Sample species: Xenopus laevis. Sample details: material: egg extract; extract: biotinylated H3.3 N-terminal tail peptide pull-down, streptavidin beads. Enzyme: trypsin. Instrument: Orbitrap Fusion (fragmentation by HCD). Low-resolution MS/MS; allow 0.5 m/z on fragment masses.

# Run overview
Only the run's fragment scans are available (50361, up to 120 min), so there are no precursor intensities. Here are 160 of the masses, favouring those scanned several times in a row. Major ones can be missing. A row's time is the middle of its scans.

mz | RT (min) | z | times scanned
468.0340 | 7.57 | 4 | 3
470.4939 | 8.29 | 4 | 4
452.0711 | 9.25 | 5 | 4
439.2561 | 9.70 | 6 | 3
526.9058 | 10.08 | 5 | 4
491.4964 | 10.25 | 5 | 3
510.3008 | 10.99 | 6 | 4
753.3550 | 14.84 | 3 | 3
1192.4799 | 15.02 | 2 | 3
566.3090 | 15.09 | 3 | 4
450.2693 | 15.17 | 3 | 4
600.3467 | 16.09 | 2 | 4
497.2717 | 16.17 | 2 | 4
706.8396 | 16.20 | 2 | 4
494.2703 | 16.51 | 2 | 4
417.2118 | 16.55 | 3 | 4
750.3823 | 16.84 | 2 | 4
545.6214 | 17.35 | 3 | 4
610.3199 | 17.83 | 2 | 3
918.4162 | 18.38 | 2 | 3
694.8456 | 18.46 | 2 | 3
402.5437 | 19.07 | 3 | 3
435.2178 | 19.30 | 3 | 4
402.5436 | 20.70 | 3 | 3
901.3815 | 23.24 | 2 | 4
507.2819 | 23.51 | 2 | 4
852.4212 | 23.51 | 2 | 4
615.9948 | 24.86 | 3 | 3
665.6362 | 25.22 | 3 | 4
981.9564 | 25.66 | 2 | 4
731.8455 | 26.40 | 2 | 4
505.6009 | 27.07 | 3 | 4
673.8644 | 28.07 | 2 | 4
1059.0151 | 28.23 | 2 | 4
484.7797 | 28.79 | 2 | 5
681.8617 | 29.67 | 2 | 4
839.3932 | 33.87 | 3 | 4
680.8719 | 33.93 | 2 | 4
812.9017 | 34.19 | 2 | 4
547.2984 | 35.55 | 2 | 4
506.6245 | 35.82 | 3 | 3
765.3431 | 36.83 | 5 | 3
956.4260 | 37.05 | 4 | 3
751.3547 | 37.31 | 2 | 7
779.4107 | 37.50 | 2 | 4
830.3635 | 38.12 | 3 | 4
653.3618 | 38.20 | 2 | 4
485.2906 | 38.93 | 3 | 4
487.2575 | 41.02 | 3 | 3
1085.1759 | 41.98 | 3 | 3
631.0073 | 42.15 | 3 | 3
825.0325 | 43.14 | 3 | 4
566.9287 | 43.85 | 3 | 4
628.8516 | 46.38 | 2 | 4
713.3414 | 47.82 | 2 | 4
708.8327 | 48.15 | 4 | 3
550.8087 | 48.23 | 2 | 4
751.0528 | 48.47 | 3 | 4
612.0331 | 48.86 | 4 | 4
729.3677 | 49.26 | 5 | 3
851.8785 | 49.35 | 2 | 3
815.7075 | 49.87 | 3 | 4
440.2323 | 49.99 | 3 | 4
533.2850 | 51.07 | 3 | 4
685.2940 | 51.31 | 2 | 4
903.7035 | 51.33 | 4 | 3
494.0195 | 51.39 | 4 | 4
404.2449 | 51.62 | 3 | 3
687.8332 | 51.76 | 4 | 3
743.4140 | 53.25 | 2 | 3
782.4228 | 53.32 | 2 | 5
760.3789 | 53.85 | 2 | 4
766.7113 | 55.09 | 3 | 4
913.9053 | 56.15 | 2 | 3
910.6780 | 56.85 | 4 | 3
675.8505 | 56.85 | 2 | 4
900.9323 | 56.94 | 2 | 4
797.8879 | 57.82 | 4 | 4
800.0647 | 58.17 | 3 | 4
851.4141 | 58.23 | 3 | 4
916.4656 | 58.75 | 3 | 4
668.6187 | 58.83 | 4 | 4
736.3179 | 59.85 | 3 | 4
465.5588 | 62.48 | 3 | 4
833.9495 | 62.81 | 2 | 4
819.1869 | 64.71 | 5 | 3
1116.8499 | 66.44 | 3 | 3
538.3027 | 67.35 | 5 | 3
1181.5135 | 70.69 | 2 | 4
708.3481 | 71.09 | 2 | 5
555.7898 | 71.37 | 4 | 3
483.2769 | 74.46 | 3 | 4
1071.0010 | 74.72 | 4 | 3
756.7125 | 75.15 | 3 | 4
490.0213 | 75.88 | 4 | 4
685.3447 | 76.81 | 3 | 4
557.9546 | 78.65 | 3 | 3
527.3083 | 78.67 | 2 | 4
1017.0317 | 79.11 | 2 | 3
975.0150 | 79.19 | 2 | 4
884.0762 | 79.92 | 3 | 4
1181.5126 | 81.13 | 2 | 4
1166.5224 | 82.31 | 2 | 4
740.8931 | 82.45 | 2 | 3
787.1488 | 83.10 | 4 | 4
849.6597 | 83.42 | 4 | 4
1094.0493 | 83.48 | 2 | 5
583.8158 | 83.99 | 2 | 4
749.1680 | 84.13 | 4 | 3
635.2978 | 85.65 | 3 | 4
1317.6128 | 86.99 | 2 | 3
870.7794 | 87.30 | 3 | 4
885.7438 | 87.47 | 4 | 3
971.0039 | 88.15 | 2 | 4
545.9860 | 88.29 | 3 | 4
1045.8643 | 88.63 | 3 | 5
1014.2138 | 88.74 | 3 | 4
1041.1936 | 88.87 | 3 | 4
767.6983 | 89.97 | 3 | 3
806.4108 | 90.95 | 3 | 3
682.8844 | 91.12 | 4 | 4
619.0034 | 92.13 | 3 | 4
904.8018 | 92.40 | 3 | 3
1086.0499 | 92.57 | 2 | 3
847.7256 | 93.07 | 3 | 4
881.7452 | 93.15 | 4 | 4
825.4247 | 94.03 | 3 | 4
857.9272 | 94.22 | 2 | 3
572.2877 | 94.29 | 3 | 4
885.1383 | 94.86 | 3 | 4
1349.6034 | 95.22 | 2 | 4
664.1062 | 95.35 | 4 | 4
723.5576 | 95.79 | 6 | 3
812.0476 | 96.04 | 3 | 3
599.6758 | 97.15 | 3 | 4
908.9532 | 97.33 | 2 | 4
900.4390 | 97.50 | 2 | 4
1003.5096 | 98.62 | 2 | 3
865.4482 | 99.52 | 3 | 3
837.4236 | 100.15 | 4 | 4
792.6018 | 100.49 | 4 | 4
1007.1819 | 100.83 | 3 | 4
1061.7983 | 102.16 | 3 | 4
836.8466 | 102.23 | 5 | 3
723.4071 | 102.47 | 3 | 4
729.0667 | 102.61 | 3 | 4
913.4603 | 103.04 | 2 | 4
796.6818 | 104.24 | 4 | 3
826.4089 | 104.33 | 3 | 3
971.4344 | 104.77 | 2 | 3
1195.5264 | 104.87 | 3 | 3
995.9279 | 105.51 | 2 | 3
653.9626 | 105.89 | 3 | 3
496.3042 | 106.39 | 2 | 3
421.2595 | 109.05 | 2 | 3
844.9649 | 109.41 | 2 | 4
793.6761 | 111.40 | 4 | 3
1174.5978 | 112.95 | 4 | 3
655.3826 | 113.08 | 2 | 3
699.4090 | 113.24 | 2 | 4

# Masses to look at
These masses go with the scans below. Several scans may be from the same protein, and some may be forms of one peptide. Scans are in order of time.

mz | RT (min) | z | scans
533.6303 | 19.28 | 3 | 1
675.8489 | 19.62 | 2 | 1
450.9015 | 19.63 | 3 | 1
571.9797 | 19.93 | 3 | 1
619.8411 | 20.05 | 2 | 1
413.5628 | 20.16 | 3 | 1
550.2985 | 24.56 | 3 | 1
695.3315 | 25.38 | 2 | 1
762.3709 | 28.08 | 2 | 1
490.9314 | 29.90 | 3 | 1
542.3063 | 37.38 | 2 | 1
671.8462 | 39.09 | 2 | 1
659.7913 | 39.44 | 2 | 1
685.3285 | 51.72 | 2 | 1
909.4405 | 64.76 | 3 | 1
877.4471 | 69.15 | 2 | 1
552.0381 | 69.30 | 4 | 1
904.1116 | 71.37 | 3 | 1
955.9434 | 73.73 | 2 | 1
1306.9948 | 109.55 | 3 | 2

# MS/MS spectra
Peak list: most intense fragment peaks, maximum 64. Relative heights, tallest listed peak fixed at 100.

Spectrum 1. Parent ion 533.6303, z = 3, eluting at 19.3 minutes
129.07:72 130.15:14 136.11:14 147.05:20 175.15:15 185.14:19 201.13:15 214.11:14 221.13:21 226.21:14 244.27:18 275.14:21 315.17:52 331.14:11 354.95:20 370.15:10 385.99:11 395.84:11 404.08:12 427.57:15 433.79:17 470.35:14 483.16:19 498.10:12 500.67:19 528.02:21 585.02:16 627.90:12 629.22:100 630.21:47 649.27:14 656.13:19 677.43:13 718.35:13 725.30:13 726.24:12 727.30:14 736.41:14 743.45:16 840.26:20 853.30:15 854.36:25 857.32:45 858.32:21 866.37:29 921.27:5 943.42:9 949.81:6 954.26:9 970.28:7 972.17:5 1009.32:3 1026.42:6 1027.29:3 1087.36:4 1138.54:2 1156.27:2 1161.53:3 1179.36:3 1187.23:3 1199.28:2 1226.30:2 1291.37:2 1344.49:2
Suggested sequence: KLLDDASNIPQEKK
Posterior probability: 0.99
Next best: none in contention
Fragment annotation:
129.07 → y1-H2O
147.05 → y1
214.11 → a2
275.14 → y2
315.17 → y8+++ or y5++
404.08 → y3
470.35 → b4
585.02 → b5
629.22 → y5
630.21 → y5 M+1
656.13 → b6
725.30 → y6-NH3 or b7-H2O
743.45 → b7
857.32 → b8
858.32 → b8 M+1
943.42 → y8
970.28 → b9

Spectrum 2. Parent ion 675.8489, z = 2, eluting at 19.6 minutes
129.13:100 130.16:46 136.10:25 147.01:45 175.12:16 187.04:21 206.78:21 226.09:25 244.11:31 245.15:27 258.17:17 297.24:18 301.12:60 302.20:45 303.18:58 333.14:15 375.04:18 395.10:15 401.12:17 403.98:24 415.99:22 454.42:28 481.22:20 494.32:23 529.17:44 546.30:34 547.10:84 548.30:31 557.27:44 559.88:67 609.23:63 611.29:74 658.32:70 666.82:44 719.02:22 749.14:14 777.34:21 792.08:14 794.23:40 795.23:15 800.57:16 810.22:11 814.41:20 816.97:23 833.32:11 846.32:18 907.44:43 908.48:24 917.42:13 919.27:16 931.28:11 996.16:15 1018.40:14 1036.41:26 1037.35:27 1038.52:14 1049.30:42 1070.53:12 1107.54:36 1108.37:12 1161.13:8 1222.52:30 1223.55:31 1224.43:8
Suggested sequence: KDAEILYNAGEK
Posterior probability: 0.99
Next best: none in contention
Fragment annotation:
129.13 → y1-H2O
136.10 → Y immonium
147.01 → y1
226.09 → b2-H2O
244.11 → b2
258.17 → y2-H2O
297.24 → b3-H2O
333.14 → y3
454.42 → y8++
557.27 → b5
666.82 → parent-H2O++
777.34 → y7-NH3
794.23 → y7
795.23 → y7 M+1
833.32 → b7
907.44 → y8
908.48 → y8 M+1
1018.40 → b9
1036.41 → y9
1107.54 → y10
1108.37 → y10 M+1
1222.52 → y11

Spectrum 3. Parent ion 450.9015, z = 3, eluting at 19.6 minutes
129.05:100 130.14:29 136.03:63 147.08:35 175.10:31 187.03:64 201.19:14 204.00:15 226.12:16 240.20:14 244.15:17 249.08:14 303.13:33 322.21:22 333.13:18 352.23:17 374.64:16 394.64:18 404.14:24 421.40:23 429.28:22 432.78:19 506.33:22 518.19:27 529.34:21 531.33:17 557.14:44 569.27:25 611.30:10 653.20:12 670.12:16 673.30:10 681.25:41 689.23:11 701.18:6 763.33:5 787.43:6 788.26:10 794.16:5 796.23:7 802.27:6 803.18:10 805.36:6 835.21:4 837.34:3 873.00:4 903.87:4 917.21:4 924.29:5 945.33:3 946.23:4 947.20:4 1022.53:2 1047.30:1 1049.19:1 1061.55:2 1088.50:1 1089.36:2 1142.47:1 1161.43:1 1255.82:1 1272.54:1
The same neutral mass as scan 2, at another charge and at about the same time. Recurring here: that scan's b2, b5, y1 and y3.
Suggested sequence: KDAEILYNAGEK
Posterior probability: 0.99
Next best: none in contention
Fragment annotation:
129.05 → y1-H2O
136.03 → Y immonium
147.08 → y1
226.12 → b2-H2O
244.15 → b2
333.13 → y3
404.14 → y4
518.19 → y5
529.34 → b10-H2O++
557.14 → b5
681.25 → y6
805.36 → a7

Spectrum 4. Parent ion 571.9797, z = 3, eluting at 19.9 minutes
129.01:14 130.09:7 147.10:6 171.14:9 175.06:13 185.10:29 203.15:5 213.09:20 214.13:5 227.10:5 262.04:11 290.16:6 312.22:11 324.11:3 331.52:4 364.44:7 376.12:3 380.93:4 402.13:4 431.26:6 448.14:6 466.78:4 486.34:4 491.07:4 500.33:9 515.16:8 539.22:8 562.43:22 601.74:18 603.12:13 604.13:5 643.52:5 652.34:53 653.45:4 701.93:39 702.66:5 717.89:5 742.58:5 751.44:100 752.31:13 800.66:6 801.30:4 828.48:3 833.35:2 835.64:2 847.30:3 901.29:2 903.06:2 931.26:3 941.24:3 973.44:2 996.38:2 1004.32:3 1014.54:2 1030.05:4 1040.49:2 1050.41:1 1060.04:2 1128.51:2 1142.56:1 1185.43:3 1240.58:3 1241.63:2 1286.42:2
Suggested sequence: IVVVTGGVRQQEGESR
Posterior probability: 0.99
Next best: none in contention
Fragment annotation:
175.06 → y1
185.10 → a2
213.09 → b2
262.04 → y2
312.22 → b3
448.14 → y4
601.74 → y11++
652.34 → y12++
701.93 → y13++
717.89 → b14-H2O++
751.44 → y14++
833.35 → y7

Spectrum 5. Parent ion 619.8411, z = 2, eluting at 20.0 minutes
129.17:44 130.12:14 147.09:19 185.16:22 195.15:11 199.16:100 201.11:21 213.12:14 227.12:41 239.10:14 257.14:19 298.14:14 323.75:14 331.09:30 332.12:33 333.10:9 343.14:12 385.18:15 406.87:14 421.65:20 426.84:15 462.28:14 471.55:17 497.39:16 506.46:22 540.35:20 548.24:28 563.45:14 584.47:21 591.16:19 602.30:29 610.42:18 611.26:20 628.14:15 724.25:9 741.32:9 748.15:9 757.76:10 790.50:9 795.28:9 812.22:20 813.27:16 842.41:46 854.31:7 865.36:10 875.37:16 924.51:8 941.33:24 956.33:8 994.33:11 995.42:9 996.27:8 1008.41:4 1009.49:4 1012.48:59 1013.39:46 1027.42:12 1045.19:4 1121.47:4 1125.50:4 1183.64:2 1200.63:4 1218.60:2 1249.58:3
Suggested sequence: LLAEAENIKHT
Posterior probability: 0.99
Next best: none in contention
Fragment annotation:
199.16 → a2
227.12 → b2
239.10 → y2-H2O
257.14 → y2
298.14 → b3
385.18 → y3
406.87 → y7++
563.45 → y10++
724.25 → b7-NH3 or y6-NH3
741.32 → y6 or b7
795.28 → y7-NH3
812.22 → y7
854.31 → b8
924.51 → y8-NH3
941.33 → y8
1012.48 → y9
1013.39 → y9 M+1
1125.50 → y10

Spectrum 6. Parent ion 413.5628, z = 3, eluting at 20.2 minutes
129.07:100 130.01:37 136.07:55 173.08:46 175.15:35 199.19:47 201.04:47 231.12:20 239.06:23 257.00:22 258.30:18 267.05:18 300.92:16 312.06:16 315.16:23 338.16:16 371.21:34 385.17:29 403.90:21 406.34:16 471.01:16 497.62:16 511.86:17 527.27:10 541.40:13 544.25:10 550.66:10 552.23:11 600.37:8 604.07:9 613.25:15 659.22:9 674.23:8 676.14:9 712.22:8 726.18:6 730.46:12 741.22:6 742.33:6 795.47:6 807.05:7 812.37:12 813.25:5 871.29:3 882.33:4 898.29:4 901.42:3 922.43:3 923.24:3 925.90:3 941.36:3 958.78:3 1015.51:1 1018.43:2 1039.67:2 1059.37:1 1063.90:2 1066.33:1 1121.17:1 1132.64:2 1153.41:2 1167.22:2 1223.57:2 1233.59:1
The same neutral mass as scan 5, in a different charge state and at about the same time. Shared peaks include scan 5's y2, y3, y7 and y8.
Suggested sequence: LLAEAENIKHT
Posterior probability: 0.98
Next best: none in contention
Fragment annotation:
129.07 → y2++
199.19 → a2
239.06 → y2-H2O
257.00 → y2
371.21 → y6++ or b7++
385.17 → y3
471.01 → y8++
795.47 → y7-NH3
812.37 → y7
813.25 → y7 M+1
941.36 → y8

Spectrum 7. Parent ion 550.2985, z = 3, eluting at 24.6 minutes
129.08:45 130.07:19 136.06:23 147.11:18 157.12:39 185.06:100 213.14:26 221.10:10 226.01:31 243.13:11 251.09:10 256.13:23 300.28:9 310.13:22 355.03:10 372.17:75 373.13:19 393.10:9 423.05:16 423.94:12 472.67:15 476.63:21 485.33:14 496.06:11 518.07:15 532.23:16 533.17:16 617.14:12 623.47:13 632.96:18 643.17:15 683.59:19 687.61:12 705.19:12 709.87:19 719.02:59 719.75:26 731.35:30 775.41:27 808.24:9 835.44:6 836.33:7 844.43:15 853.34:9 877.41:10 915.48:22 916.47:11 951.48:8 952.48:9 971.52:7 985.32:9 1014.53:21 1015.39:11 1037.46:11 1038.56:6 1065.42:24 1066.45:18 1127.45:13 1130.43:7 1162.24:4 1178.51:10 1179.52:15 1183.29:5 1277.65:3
Suggested sequence: VLATHLHYDNIPQK
Posterior probability: 0.99
Next best: none in contention
Fragment annotation:
129.08 → y1-H2O
136.06 → Y immonium
147.11 → y1
185.06 → a2
213.14 → b2
243.13 → y4++
256.13 → a3
300.28 → y5++
372.17 → y3
373.13 → y3 M+1
485.33 → y4
632.96 → y10++
683.59 → y11++
719.02 → y12++
775.41 → y13++
877.41 → y7
1014.53 → y8
1015.39 → y8 M+1
1127.45 → y9
1277.65 → b11

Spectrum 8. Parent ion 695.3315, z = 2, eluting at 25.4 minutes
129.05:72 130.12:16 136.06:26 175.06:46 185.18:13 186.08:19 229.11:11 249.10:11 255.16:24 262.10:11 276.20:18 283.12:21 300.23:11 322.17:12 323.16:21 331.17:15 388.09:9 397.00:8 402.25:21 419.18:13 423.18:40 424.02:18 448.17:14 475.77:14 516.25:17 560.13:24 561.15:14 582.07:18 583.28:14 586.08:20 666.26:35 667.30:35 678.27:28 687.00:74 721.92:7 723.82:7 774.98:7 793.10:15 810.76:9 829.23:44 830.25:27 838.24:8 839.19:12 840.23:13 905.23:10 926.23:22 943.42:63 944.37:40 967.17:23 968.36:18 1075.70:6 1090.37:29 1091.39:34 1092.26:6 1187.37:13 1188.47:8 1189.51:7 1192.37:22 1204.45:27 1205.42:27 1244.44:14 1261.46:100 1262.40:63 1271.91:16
Suggested sequence: KGNFNYNEFTR
Posterior probability: 0.99
Next best: none in contention
Fragment annotation:
136.06 → Y immonium
175.06 → y1
186.08 → b2
276.20 → y2
283.12 → b3-NH3
300.23 → b3
419.18 → a4
423.18 → y3
666.26 → y5
829.23 → y6
830.25 → y6 M+1
838.24 → b7
943.42 → y7
944.37 → y7 M+1
1090.37 → y8
1204.45 → y9
1244.44 → y10-NH3
1261.46 → y10
1262.40 → y10 M+1

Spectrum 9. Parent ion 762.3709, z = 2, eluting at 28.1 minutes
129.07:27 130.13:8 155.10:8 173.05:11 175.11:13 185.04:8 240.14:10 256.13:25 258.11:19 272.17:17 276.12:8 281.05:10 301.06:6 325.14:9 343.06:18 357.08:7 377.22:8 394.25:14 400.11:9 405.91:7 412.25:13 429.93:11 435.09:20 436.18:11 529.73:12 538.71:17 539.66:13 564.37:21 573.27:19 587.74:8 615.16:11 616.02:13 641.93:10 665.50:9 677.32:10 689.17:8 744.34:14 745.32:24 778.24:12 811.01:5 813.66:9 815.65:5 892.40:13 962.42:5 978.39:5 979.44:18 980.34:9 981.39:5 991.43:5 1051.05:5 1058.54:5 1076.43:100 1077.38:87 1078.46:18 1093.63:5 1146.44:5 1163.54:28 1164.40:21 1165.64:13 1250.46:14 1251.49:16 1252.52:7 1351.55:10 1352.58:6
Suggested sequence: ATTSSPSNTIEYPR
Posterior probability: 0.99
Next best: none in contention
Fragment annotation:
155.10 → b2-H2O
173.05 → b2
175.11 → y1
256.13 → b3-H2O
272.17 → y2
343.06 → b4-H2O
435.09 → y3
538.71 → y9++
564.37 → y4
677.32 → y5
778.24 → y6
892.40 → y7
962.42 → y8-NH3
979.44 → y8
980.34 → y8 M+1
1058.54 → y9-H2O
1076.43 → y9
1146.44 → y10-NH3
1163.54 → y10
1164.40 → y10 M+1
1250.46 → y11
1252.52 → b12
1351.55 → y12
1352.58 → y12 M+1

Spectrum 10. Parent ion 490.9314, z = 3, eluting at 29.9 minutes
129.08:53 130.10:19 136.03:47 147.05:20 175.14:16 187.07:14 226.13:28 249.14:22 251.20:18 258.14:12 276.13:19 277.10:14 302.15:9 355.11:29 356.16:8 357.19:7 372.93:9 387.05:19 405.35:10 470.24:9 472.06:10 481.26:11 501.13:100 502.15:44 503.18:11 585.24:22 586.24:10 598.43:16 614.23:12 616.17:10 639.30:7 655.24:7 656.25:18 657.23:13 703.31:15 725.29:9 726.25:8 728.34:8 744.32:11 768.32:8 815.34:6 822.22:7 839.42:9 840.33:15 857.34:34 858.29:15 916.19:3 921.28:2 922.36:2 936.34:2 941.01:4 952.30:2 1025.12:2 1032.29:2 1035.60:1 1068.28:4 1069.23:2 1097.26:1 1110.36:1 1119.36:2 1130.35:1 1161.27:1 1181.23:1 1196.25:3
Against scan 1, this peptide measures about 128.10 Da lighter. Shared peaks include that scan's b4, b5, b6, b8 and y1. Moved by the same mass: scan 1's y3 to 276.13 (y2 here), y5 to 501.13 (y4 here), y8 to 815.34 (y7 here).
Suggested sequence: KLLDDASNIPQEK
Posterior probability: 0.99
Next best: none in contention
Fragment annotation:
129.08 → y1-H2O
147.05 → y1
251.20 → y4++
258.14 → y2-H2O
276.13 → y2
355.11 → b3
356.16 → b3 M+1
387.05 → y3-NH3
470.24 → b4
501.13 → y4
502.15 → y4 M+1
585.24 → b5
586.24 → b5 M+1
598.43 → b11++
614.23 → y5
639.30 → b6-NH3
656.25 → b6
725.29 → b7-H2O
728.34 → y6
815.34 → y7
840.33 → b8-NH3
857.34 → b8
858.29 → b8 M+1

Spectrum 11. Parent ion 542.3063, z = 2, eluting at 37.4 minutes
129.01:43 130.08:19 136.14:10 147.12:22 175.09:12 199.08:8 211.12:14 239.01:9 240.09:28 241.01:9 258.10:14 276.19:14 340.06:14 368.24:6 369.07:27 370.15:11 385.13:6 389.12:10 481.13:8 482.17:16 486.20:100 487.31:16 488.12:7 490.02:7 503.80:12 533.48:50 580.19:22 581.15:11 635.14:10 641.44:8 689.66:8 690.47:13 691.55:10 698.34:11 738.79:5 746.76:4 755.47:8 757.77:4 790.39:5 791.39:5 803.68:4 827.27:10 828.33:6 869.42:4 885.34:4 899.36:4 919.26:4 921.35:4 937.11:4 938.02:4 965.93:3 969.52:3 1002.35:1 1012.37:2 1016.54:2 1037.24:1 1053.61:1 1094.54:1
Suggested sequence: QQELVPLEK
Posterior probability: 0.99
Next best: none in contention
Fragment annotation:
129.01 → y1-H2O
147.12 → y1
239.01 → b2-H2O
240.09 → b2-NH3
258.10 → y2-H2O
276.19 → y2
368.24 → b3-H2O
369.07 → b3-NH3
389.12 → y3
481.13 → b4-H2O
482.17 → b4-NH3
486.20 → y4
487.31 → y4 M+1
533.48 → parent-H2O++
580.19 → b5-H2O
581.15 → b5-H2O M+1
698.34 → y6
790.39 → b7-H2O
827.27 → y7
828.33 → y7 M+1
919.26 → b8-H2O

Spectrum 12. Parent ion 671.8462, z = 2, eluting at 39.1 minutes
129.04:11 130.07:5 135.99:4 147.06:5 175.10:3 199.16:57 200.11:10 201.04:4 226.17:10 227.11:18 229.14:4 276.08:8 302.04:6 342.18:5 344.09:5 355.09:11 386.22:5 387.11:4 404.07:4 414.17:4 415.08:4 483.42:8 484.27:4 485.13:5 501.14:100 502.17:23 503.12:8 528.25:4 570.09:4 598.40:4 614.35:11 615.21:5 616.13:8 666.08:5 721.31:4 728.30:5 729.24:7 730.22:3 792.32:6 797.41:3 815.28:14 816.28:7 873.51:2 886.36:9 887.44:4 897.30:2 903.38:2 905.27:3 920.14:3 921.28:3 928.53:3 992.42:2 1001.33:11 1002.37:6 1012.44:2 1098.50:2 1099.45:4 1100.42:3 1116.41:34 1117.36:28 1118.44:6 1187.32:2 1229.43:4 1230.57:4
Against scan 10, the neutral mass is about 128.09 Da lighter. Recurring here: scan 10's y1, y2, y4, y5, y6 and y7. Shifted by that mass: scan 10's b3 to 227.11 (b2 here), b4 to 342.18 (b3 here), b6 to 528.25 (b5 here), b8 to 729.24 (b7 here).
Suggested sequence: LLDDASNIPQEK
Posterior probability: 0.99
Next best: none in contention
Fragment annotation:
129.04 → y1-H2O
147.06 → y1
199.16 → a2
227.11 → b2
276.08 → y2
342.18 → b3
404.07 → y3
501.14 → y4
502.17 → y4 M+1
528.25 → b5
614.35 → y5
728.30 → y6
729.24 → b7
730.22 → b7 M+1
797.41 → y7-H2O
815.28 → y7
816.28 → y7 M+1
886.36 → y8
887.44 → y8 M+1
921.28 → b9-H2O
1001.33 → y9
1002.37 → y9 M+1
1098.50 → y10-H2O
1099.45 → y10-NH3
1100.42 → y10-NH3 M+1
1116.41 → y10
1117.36 → y10 M+1
1229.43 → y11

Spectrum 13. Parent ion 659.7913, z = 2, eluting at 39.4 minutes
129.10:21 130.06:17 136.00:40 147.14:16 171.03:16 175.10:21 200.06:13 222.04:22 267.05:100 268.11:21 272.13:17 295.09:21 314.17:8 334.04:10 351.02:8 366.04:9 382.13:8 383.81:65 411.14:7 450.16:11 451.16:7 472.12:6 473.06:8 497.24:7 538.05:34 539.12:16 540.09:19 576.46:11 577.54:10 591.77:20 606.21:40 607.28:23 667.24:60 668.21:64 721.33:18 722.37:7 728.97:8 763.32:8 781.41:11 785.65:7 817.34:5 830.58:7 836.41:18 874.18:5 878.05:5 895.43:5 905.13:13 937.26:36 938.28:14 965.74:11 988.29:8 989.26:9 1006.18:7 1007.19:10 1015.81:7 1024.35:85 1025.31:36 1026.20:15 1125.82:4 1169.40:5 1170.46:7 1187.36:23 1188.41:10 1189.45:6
Suggested sequence: MYSTDDGVQFR
Posterior probability: 0.99
Next best: none in contention
Fragment annotation:
136.00 → Y immonium
175.10 → y1
267.05 → a2
295.09 → b2
382.13 → b3
450.16 → y3
606.21 → y5
721.33 → y6
722.37 → y6 M+1
836.41 → y7
937.26 → y8
938.28 → y8 M+1
1024.35 → y9
1025.31 → y9 M+1
1169.40 → y10-H2O
1170.46 → y10-NH3
1187.36 → y10
1188.41 → y10 M+1

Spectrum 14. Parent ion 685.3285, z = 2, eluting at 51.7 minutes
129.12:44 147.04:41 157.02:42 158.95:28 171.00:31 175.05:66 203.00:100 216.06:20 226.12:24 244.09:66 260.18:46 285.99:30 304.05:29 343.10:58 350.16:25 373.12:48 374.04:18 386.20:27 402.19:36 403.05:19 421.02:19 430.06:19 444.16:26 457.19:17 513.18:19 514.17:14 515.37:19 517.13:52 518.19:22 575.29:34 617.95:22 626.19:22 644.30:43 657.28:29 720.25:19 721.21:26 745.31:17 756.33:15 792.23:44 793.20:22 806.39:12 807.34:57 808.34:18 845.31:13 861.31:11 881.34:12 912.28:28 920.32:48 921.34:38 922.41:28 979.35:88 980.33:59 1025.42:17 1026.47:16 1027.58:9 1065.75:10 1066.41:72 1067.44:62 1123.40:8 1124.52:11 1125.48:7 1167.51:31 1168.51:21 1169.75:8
Suggested sequence: SDTSGDYEAALLK
Posterior probability: 0.99
Next best: none in contention
Fragment annotation:
129.12 → y1-H2O
147.04 → y1
175.05 → a2
203.00 → b2
260.18 → y2
285.99 → b3-H2O
304.05 → b3
373.12 → y3
430.06 → b5-H2O
444.16 → y4
515.37 → y5
644.30 → y6
807.34 → y7
808.34 → y7 M+1
922.41 → y8
979.35 → y9
980.33 → y9 M+1
1066.41 → y10
1167.51 → y11
1168.51 → y11 M+1

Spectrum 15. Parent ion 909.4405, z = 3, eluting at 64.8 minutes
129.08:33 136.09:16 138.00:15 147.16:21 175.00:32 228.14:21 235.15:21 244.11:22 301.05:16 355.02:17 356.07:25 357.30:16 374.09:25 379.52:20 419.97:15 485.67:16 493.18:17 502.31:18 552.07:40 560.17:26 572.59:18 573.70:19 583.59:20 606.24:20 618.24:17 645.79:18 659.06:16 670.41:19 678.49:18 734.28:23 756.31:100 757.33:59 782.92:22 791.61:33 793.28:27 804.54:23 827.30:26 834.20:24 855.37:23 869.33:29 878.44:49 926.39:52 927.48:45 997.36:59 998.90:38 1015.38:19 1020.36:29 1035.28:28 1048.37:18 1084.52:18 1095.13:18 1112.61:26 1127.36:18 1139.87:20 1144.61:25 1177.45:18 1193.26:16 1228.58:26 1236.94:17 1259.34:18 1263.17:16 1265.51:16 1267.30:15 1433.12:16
Suggested sequence: AM(ox)PHVPSASGSTAQEDFAGLPVGENLK
Posterior probability: 0.98
Next best: none in contention
Fragment annotation:
129.08 → y1-H2O
356.07 → y3-H2O
374.09 → y3
552.07 → b5
560.17 → y5
606.24 → b13++
734.28 → b15++
756.31 → y7
757.33 → y7 M+1
782.92 → b16-H2O++
791.61 → b16++
804.54 → y24+++
869.33 → y8
926.39 → y9
997.36 → y10
1020.36 → b11-H2O
1112.61 → b23++
1144.61 → y11
1177.45 → b24++

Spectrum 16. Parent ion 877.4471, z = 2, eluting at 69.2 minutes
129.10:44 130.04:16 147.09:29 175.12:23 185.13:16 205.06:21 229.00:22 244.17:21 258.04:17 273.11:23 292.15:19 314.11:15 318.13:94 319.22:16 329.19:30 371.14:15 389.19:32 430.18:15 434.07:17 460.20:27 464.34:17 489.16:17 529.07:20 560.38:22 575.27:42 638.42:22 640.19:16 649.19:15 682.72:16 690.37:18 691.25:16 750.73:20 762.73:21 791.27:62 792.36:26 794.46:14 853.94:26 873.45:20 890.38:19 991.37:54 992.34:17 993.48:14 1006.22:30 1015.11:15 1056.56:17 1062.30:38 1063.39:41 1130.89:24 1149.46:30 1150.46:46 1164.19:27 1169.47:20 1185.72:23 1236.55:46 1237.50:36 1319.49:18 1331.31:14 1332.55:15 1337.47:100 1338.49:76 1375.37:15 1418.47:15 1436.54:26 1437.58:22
Suggested sequence: FGIVTSSATVTDDIEAK
Posterior probability: 0.99
Next best: none in contention
Fragment annotation:
129.10 → y1-H2O
147.09 → y1
205.06 → b2
318.13 → b3
389.19 → a4
460.20 → y4
575.27 → y5
690.37 → y6
791.27 → y7
792.36 → y7 M+1
890.38 → y8
991.37 → y9
992.34 → y9 M+1
1062.30 → y10
1149.46 → y11
1236.55 → y12
1237.50 → y12 M+1
1337.47 → y13
1338.49 → y13 M+1
1436.54 → y14
1437.58 → y14 M+1

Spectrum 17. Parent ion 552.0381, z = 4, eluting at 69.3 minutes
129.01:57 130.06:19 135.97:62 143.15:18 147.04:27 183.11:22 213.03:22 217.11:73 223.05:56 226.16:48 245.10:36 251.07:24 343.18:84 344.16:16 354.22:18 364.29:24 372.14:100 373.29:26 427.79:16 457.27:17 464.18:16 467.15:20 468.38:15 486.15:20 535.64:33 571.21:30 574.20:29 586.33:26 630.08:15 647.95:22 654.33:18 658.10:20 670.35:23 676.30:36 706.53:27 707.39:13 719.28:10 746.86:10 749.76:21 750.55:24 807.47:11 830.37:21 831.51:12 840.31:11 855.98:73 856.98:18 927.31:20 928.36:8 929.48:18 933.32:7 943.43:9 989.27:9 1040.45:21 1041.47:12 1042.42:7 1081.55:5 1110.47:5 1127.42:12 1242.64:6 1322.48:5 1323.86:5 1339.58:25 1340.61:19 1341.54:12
Suggested sequence: YSPFPDSPLFRNPISDPKK
Posterior probability: 0.99
Next best: none in contention
Fragment annotation:
129.01 → y1-H2O
135.97 → Y immonium
147.04 → y1
223.05 → a2
251.07 → b2
354.22 → y3-H2O or b6++
372.14 → y3
373.29 → y3 M+1
467.15 → a4
571.21 → y15+++
574.20 → y5
654.33 → b11++
658.10 → y11++
670.35 → y6-NH3
706.53 → y12++
749.76 → y13++
807.47 → y14++ or b14-H2O++
855.98 → y15++
929.48 → y16++

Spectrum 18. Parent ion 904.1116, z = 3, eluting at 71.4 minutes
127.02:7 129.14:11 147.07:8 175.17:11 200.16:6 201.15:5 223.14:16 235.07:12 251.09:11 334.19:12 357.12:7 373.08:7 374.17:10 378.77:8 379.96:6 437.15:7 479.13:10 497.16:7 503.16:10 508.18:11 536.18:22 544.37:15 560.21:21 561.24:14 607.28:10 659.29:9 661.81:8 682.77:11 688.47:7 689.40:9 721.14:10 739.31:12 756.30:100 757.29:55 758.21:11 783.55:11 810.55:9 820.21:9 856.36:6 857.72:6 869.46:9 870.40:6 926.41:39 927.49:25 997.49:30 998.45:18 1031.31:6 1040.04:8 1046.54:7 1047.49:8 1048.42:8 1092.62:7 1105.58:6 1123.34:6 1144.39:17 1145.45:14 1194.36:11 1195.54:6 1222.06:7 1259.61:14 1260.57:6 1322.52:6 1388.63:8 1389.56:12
Compared with scan 15, the neutral mass is about 15.99 Da lighter. Recurring here: scan 15's y3, y5, y7, y8, y9 and y10. Shifted by that mass, divided by the ion's charge: that scan's b5 to 536.18, b16++ to 783.55.
Suggested sequence: AMPHVPSASGSTAQEDFAGLPVGENLK
Posterior probability: 0.99
Next best: none in contention
Fragment annotation:
147.07 → y1
357.12 → y3-NH3
374.17 → y3
378.77 → y7++
437.15 → b4
503.16 → y4
508.18 → a5
536.18 → b5
560.21 → y5
659.29 → y6
661.81 → b14++
739.31 → y7-NH3
756.30 → y7
757.29 → y7 M+1
783.55 → b16++
869.46 → y8
870.40 → y8 M+1
926.41 → y9
927.49 → y9 M+1
997.49 → y10
998.45 → y10 M+1
1123.34 → b12
1194.36 → b13
1195.54 → b13 M+1
1259.61 → y12
1260.57 → y12 M+1
1322.52 → b14
1388.63 → y13

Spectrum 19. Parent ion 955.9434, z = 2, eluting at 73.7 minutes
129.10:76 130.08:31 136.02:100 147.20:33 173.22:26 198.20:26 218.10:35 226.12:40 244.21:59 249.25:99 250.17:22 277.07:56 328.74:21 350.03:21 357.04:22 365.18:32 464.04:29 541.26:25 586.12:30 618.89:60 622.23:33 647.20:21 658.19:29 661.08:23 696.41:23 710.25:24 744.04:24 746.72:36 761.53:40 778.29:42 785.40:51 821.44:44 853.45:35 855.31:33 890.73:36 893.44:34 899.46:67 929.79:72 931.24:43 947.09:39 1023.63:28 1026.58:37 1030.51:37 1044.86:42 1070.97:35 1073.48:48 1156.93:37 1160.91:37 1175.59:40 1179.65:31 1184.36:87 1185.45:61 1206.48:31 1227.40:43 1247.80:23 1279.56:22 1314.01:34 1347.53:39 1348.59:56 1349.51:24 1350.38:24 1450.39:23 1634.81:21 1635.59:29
Suggested sequence: IYADTYGDINYQEFAK
Posterior probability: 0.99
Next best: none in contention
Fragment annotation:
129.10 → y1-H2O
136.02 → Y immonium
147.20 → y1
218.10 → y2
249.25 → a2
277.07 → b2
365.18 → y3
622.23 → y5
710.25 → b6-NH3
785.40 → y6
899.46 → y7 or b8
947.09 → parent-H2O++
1184.36 → y10
1185.45 → y10 M+1
1347.53 → y11
1634.81 → y14

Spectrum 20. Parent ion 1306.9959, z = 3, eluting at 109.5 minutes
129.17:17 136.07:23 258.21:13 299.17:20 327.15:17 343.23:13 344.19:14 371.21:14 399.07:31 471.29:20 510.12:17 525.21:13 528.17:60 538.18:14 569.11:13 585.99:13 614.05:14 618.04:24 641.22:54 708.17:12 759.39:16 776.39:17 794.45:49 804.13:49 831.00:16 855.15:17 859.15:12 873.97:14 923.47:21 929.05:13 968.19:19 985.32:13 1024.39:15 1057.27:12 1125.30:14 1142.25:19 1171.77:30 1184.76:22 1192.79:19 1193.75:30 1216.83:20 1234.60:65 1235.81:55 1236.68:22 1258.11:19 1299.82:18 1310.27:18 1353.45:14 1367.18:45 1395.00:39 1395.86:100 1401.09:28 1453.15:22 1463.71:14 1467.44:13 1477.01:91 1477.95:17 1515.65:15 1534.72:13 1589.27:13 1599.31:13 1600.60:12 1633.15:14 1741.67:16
Suggested sequence: YYPTAEEIYGPEVETIVQEEDTQPLTEPIIKPVK
Posterior probability: 0.90
Next best: none in contention
Fragment annotation:
136.07 → Y immonium
327.15 → b2
343.23 → y3
471.29 → y4
525.21 → b4
618.04 → y11++
776.39 → y7-H2O
794.45 → y7
923.47 → y8
1024.39 → y9
1234.60 → y11
1367.18 → y24++
1395.00 → y25++
1463.71 → y13
1477.01 → y26++

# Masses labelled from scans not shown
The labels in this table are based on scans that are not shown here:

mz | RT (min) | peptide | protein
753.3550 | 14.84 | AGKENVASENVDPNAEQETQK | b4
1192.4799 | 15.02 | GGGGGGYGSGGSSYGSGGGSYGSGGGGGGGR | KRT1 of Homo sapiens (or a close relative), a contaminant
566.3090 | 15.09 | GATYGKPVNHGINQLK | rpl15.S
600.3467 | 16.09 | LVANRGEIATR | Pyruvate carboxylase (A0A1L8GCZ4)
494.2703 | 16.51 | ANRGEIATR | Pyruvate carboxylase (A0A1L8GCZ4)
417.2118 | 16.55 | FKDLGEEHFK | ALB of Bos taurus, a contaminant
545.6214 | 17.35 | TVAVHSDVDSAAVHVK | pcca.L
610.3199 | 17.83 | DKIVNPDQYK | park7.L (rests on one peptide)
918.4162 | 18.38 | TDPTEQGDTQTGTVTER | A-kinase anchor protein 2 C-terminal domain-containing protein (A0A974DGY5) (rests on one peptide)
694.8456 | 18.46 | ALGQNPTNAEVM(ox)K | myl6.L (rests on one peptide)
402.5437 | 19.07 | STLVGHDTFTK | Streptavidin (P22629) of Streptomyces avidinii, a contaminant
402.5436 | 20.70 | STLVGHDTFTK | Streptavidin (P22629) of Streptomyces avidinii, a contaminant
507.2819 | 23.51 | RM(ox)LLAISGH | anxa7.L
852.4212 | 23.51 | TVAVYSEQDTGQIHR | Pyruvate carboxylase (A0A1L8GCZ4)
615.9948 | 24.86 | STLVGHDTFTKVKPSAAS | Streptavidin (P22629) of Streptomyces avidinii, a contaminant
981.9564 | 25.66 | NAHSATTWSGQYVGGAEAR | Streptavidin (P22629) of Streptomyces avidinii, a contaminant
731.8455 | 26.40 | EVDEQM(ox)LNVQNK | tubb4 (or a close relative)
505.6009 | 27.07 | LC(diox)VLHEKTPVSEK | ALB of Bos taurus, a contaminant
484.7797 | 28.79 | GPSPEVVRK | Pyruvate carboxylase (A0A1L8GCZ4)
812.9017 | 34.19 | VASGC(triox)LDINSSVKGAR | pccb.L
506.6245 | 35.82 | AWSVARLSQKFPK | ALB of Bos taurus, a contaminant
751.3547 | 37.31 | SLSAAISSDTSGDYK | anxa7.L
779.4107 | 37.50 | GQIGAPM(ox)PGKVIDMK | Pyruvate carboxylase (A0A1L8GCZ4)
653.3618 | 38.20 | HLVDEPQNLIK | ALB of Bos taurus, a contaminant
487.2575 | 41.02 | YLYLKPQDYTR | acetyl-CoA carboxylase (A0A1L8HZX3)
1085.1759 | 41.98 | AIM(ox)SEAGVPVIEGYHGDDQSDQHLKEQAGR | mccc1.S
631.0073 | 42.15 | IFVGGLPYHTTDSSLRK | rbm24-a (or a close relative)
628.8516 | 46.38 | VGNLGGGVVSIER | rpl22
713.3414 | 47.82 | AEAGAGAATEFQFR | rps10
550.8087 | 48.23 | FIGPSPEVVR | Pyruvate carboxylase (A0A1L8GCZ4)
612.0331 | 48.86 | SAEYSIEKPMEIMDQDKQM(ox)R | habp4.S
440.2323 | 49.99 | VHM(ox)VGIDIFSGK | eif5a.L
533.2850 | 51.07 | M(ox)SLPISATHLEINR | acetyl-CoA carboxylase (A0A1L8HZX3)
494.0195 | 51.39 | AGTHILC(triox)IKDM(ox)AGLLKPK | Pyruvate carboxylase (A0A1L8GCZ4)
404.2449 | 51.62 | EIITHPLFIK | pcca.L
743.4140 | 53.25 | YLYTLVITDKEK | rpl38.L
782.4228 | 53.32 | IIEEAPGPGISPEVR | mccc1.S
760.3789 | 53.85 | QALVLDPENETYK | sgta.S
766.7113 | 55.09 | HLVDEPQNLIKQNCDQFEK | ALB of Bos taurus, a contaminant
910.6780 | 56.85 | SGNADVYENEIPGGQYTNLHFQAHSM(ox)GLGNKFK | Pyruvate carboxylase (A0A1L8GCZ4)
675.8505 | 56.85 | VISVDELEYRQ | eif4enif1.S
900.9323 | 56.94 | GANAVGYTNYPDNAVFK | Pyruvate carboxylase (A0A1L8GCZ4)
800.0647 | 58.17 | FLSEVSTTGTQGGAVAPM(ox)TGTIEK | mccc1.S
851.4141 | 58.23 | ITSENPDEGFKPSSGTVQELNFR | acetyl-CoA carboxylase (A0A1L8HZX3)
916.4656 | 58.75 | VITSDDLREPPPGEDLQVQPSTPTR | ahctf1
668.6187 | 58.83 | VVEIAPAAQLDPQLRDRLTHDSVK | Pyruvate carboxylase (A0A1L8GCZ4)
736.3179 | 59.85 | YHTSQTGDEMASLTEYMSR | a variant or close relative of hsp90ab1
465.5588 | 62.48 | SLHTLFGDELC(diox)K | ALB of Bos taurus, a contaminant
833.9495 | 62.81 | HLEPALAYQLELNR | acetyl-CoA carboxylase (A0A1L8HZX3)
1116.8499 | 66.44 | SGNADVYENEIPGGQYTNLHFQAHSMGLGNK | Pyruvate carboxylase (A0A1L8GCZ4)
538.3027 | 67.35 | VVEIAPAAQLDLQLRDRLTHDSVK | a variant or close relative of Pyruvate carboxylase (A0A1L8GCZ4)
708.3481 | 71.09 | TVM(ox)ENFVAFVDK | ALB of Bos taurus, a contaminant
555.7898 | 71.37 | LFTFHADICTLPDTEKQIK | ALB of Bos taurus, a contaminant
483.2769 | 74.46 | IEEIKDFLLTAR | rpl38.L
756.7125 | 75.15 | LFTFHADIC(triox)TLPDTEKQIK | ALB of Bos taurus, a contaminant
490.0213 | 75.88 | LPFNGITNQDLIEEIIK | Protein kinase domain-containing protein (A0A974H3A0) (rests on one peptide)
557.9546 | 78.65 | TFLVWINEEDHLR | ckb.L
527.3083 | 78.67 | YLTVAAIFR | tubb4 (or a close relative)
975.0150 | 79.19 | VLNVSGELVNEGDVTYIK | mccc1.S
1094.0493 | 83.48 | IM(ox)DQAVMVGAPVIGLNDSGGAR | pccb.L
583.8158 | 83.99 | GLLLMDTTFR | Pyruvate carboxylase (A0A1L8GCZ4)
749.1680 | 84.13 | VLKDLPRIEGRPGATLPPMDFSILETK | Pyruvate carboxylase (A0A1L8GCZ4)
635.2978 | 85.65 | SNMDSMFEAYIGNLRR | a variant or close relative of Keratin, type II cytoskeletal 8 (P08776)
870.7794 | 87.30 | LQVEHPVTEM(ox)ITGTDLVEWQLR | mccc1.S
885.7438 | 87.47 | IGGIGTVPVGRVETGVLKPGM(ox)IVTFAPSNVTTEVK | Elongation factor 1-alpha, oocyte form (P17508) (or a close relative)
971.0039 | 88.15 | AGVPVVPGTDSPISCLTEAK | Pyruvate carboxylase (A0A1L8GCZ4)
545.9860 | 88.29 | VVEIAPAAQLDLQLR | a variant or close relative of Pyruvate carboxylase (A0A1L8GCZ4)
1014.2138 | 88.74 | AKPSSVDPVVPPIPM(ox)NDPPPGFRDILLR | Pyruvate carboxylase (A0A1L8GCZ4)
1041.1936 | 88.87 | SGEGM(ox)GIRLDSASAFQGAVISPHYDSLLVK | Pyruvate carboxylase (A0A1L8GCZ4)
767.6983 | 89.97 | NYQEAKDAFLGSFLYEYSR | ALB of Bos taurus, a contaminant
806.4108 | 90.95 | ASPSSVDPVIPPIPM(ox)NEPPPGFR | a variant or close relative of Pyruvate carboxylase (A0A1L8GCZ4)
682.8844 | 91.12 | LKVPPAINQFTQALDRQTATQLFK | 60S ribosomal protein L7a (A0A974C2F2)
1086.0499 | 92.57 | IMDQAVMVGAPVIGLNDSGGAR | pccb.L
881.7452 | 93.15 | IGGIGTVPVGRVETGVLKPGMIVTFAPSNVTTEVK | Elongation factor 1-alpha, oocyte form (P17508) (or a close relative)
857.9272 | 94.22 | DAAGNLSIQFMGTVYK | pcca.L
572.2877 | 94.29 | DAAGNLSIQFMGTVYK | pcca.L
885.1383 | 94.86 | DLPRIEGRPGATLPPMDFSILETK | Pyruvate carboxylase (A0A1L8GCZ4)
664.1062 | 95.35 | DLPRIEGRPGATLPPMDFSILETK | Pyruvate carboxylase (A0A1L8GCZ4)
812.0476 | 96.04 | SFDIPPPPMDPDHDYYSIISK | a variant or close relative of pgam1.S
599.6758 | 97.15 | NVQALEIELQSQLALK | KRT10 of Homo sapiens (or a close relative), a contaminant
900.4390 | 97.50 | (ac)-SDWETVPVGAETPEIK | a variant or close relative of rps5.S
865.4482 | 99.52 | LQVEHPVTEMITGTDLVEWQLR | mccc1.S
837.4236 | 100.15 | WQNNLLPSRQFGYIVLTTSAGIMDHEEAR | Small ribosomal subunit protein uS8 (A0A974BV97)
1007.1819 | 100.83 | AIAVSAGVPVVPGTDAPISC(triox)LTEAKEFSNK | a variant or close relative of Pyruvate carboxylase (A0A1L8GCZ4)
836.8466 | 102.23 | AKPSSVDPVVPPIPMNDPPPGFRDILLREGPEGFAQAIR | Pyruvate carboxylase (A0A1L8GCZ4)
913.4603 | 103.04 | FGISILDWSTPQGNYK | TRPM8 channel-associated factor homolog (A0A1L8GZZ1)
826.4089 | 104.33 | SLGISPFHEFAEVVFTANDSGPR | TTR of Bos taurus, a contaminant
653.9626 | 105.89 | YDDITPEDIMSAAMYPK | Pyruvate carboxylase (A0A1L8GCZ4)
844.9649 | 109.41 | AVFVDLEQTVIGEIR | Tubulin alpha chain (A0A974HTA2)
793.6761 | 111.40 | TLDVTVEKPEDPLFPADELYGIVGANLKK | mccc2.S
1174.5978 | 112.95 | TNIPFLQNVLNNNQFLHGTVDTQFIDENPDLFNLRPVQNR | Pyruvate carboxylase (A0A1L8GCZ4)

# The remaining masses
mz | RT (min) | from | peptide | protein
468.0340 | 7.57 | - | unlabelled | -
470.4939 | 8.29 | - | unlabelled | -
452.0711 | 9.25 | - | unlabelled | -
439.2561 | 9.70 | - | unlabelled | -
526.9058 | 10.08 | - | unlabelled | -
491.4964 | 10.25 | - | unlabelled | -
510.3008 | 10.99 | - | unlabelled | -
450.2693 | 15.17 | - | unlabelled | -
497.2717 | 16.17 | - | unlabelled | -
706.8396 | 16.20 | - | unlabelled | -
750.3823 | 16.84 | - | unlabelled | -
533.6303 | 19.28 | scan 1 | KLLDDASNIPQEKK | sult6b1.5.L
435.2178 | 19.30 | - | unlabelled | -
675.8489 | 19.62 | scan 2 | KDAEILYNAGEK | anxa3.L
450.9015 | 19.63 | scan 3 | KDAEILYNAGEK | anxa3.L
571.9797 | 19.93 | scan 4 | IVVVTGGVRQQEGESR | a variant or close relative of ldhb
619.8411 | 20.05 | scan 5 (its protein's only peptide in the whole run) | LLAEAENIKHT | pet100.L (rests on one peptide)
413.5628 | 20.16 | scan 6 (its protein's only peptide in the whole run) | LLAEAENIKHT | pet100.L (rests on one peptide)
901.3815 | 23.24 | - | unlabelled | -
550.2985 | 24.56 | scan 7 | VLATHLHYDNIPQK | sult6b1.5.L
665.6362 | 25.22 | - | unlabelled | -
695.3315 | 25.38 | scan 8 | KGNFNYNEFTR | myl12b.L
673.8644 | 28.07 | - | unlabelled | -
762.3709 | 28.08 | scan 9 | ATTSSPSNTIEYPR | znf830
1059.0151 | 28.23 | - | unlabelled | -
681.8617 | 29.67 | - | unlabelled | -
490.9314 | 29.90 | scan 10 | KLLDDASNIPQEK | sult6b1.5.L
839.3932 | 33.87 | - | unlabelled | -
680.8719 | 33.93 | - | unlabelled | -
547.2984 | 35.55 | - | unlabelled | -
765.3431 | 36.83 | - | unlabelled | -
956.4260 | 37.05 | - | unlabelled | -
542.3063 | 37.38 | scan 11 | QQELVPLEK | nup98l.L
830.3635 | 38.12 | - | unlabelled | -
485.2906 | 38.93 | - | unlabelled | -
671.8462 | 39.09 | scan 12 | LLDDASNIPQEK | sult6b1.5.L
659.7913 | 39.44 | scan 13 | MYSTDDGVQFR | eftud2.S
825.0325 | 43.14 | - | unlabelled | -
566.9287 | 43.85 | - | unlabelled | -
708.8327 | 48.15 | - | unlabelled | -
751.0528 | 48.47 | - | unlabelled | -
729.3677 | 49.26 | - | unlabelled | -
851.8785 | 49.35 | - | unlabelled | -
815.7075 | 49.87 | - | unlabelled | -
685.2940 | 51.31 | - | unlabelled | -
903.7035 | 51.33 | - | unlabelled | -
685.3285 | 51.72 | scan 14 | SDTSGDYEAALLK | anxa3.L
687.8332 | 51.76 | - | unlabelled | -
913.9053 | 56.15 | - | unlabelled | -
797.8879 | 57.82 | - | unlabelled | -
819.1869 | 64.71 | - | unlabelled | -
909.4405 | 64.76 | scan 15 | AM(ox)PHVPSASGSTAQEDFAGLPVGENLK | UBX domain-containing protein (A0A974BTC9)
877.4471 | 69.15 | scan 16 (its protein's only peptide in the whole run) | FGIVTSSATVTDDIEAK | sarnp.L (rests on one peptide)
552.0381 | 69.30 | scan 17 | YSPFPDSPLFRNPISDPKK | nup98l.L
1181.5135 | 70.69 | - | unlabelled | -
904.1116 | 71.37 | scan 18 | AMPHVPSASGSTAQEDFAGLPVGENLK | UBX domain-containing protein (A0A974BTC9)
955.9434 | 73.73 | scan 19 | IYADTYGDINYQEFAK | eftud2.S
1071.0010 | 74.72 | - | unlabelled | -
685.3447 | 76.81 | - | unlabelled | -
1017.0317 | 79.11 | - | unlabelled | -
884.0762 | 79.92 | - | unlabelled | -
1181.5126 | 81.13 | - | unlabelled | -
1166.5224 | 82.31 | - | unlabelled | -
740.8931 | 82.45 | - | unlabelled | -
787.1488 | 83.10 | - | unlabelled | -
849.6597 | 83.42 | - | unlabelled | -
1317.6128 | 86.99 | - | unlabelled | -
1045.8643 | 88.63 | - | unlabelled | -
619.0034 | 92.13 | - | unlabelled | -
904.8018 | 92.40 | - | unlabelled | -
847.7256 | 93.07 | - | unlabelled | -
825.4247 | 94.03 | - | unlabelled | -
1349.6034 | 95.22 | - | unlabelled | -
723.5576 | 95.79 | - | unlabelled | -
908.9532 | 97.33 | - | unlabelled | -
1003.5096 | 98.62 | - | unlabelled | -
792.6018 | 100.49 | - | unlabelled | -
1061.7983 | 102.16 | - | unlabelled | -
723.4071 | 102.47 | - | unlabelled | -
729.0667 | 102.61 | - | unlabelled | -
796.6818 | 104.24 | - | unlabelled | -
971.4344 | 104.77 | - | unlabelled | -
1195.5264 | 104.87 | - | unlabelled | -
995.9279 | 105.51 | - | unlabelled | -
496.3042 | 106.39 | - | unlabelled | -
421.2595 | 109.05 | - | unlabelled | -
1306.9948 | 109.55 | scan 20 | YYPTAEEIYGPEVETIVQEEDTQPLTEPIIKPVK | eftud2.S
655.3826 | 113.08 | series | likely a PEG-type polymer or detergent, in a series with steps of C2H4O | -
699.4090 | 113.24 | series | likely a PEG-type polymer or detergent, in a series with steps of C2H4O | -

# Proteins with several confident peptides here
- Scans 1, 7, 10 and 12: 4 peptides of Sulfotransferase (sult6b1.5.L, A0A8J1KMX0). These scans cover residues 13-26 and 113-126 of its 301 residues.
- Scans 2, 3 and 14: 2 peptides of Annexin (anxa3.L, Q6GQ58). These scans cover residues 177-188 and 305-317 of its 323 residues.
- Scans 11 and 17: 2 peptides of Nuclear pore complex protein Nup98-Nup96 (nup98l.L, A0A8J1MAR3). These scans cover residues 512-530 and 1091-1099 of its 1793 residues.
- Scans 13, 19 and 20: 3 peptides of 116 kDa U5 small nuclear ribonucleoprotein component (eftud2.S, Q7ZXZ9). These scans cover residues 67-100, 328-343 and 483-493 of its 974 residues.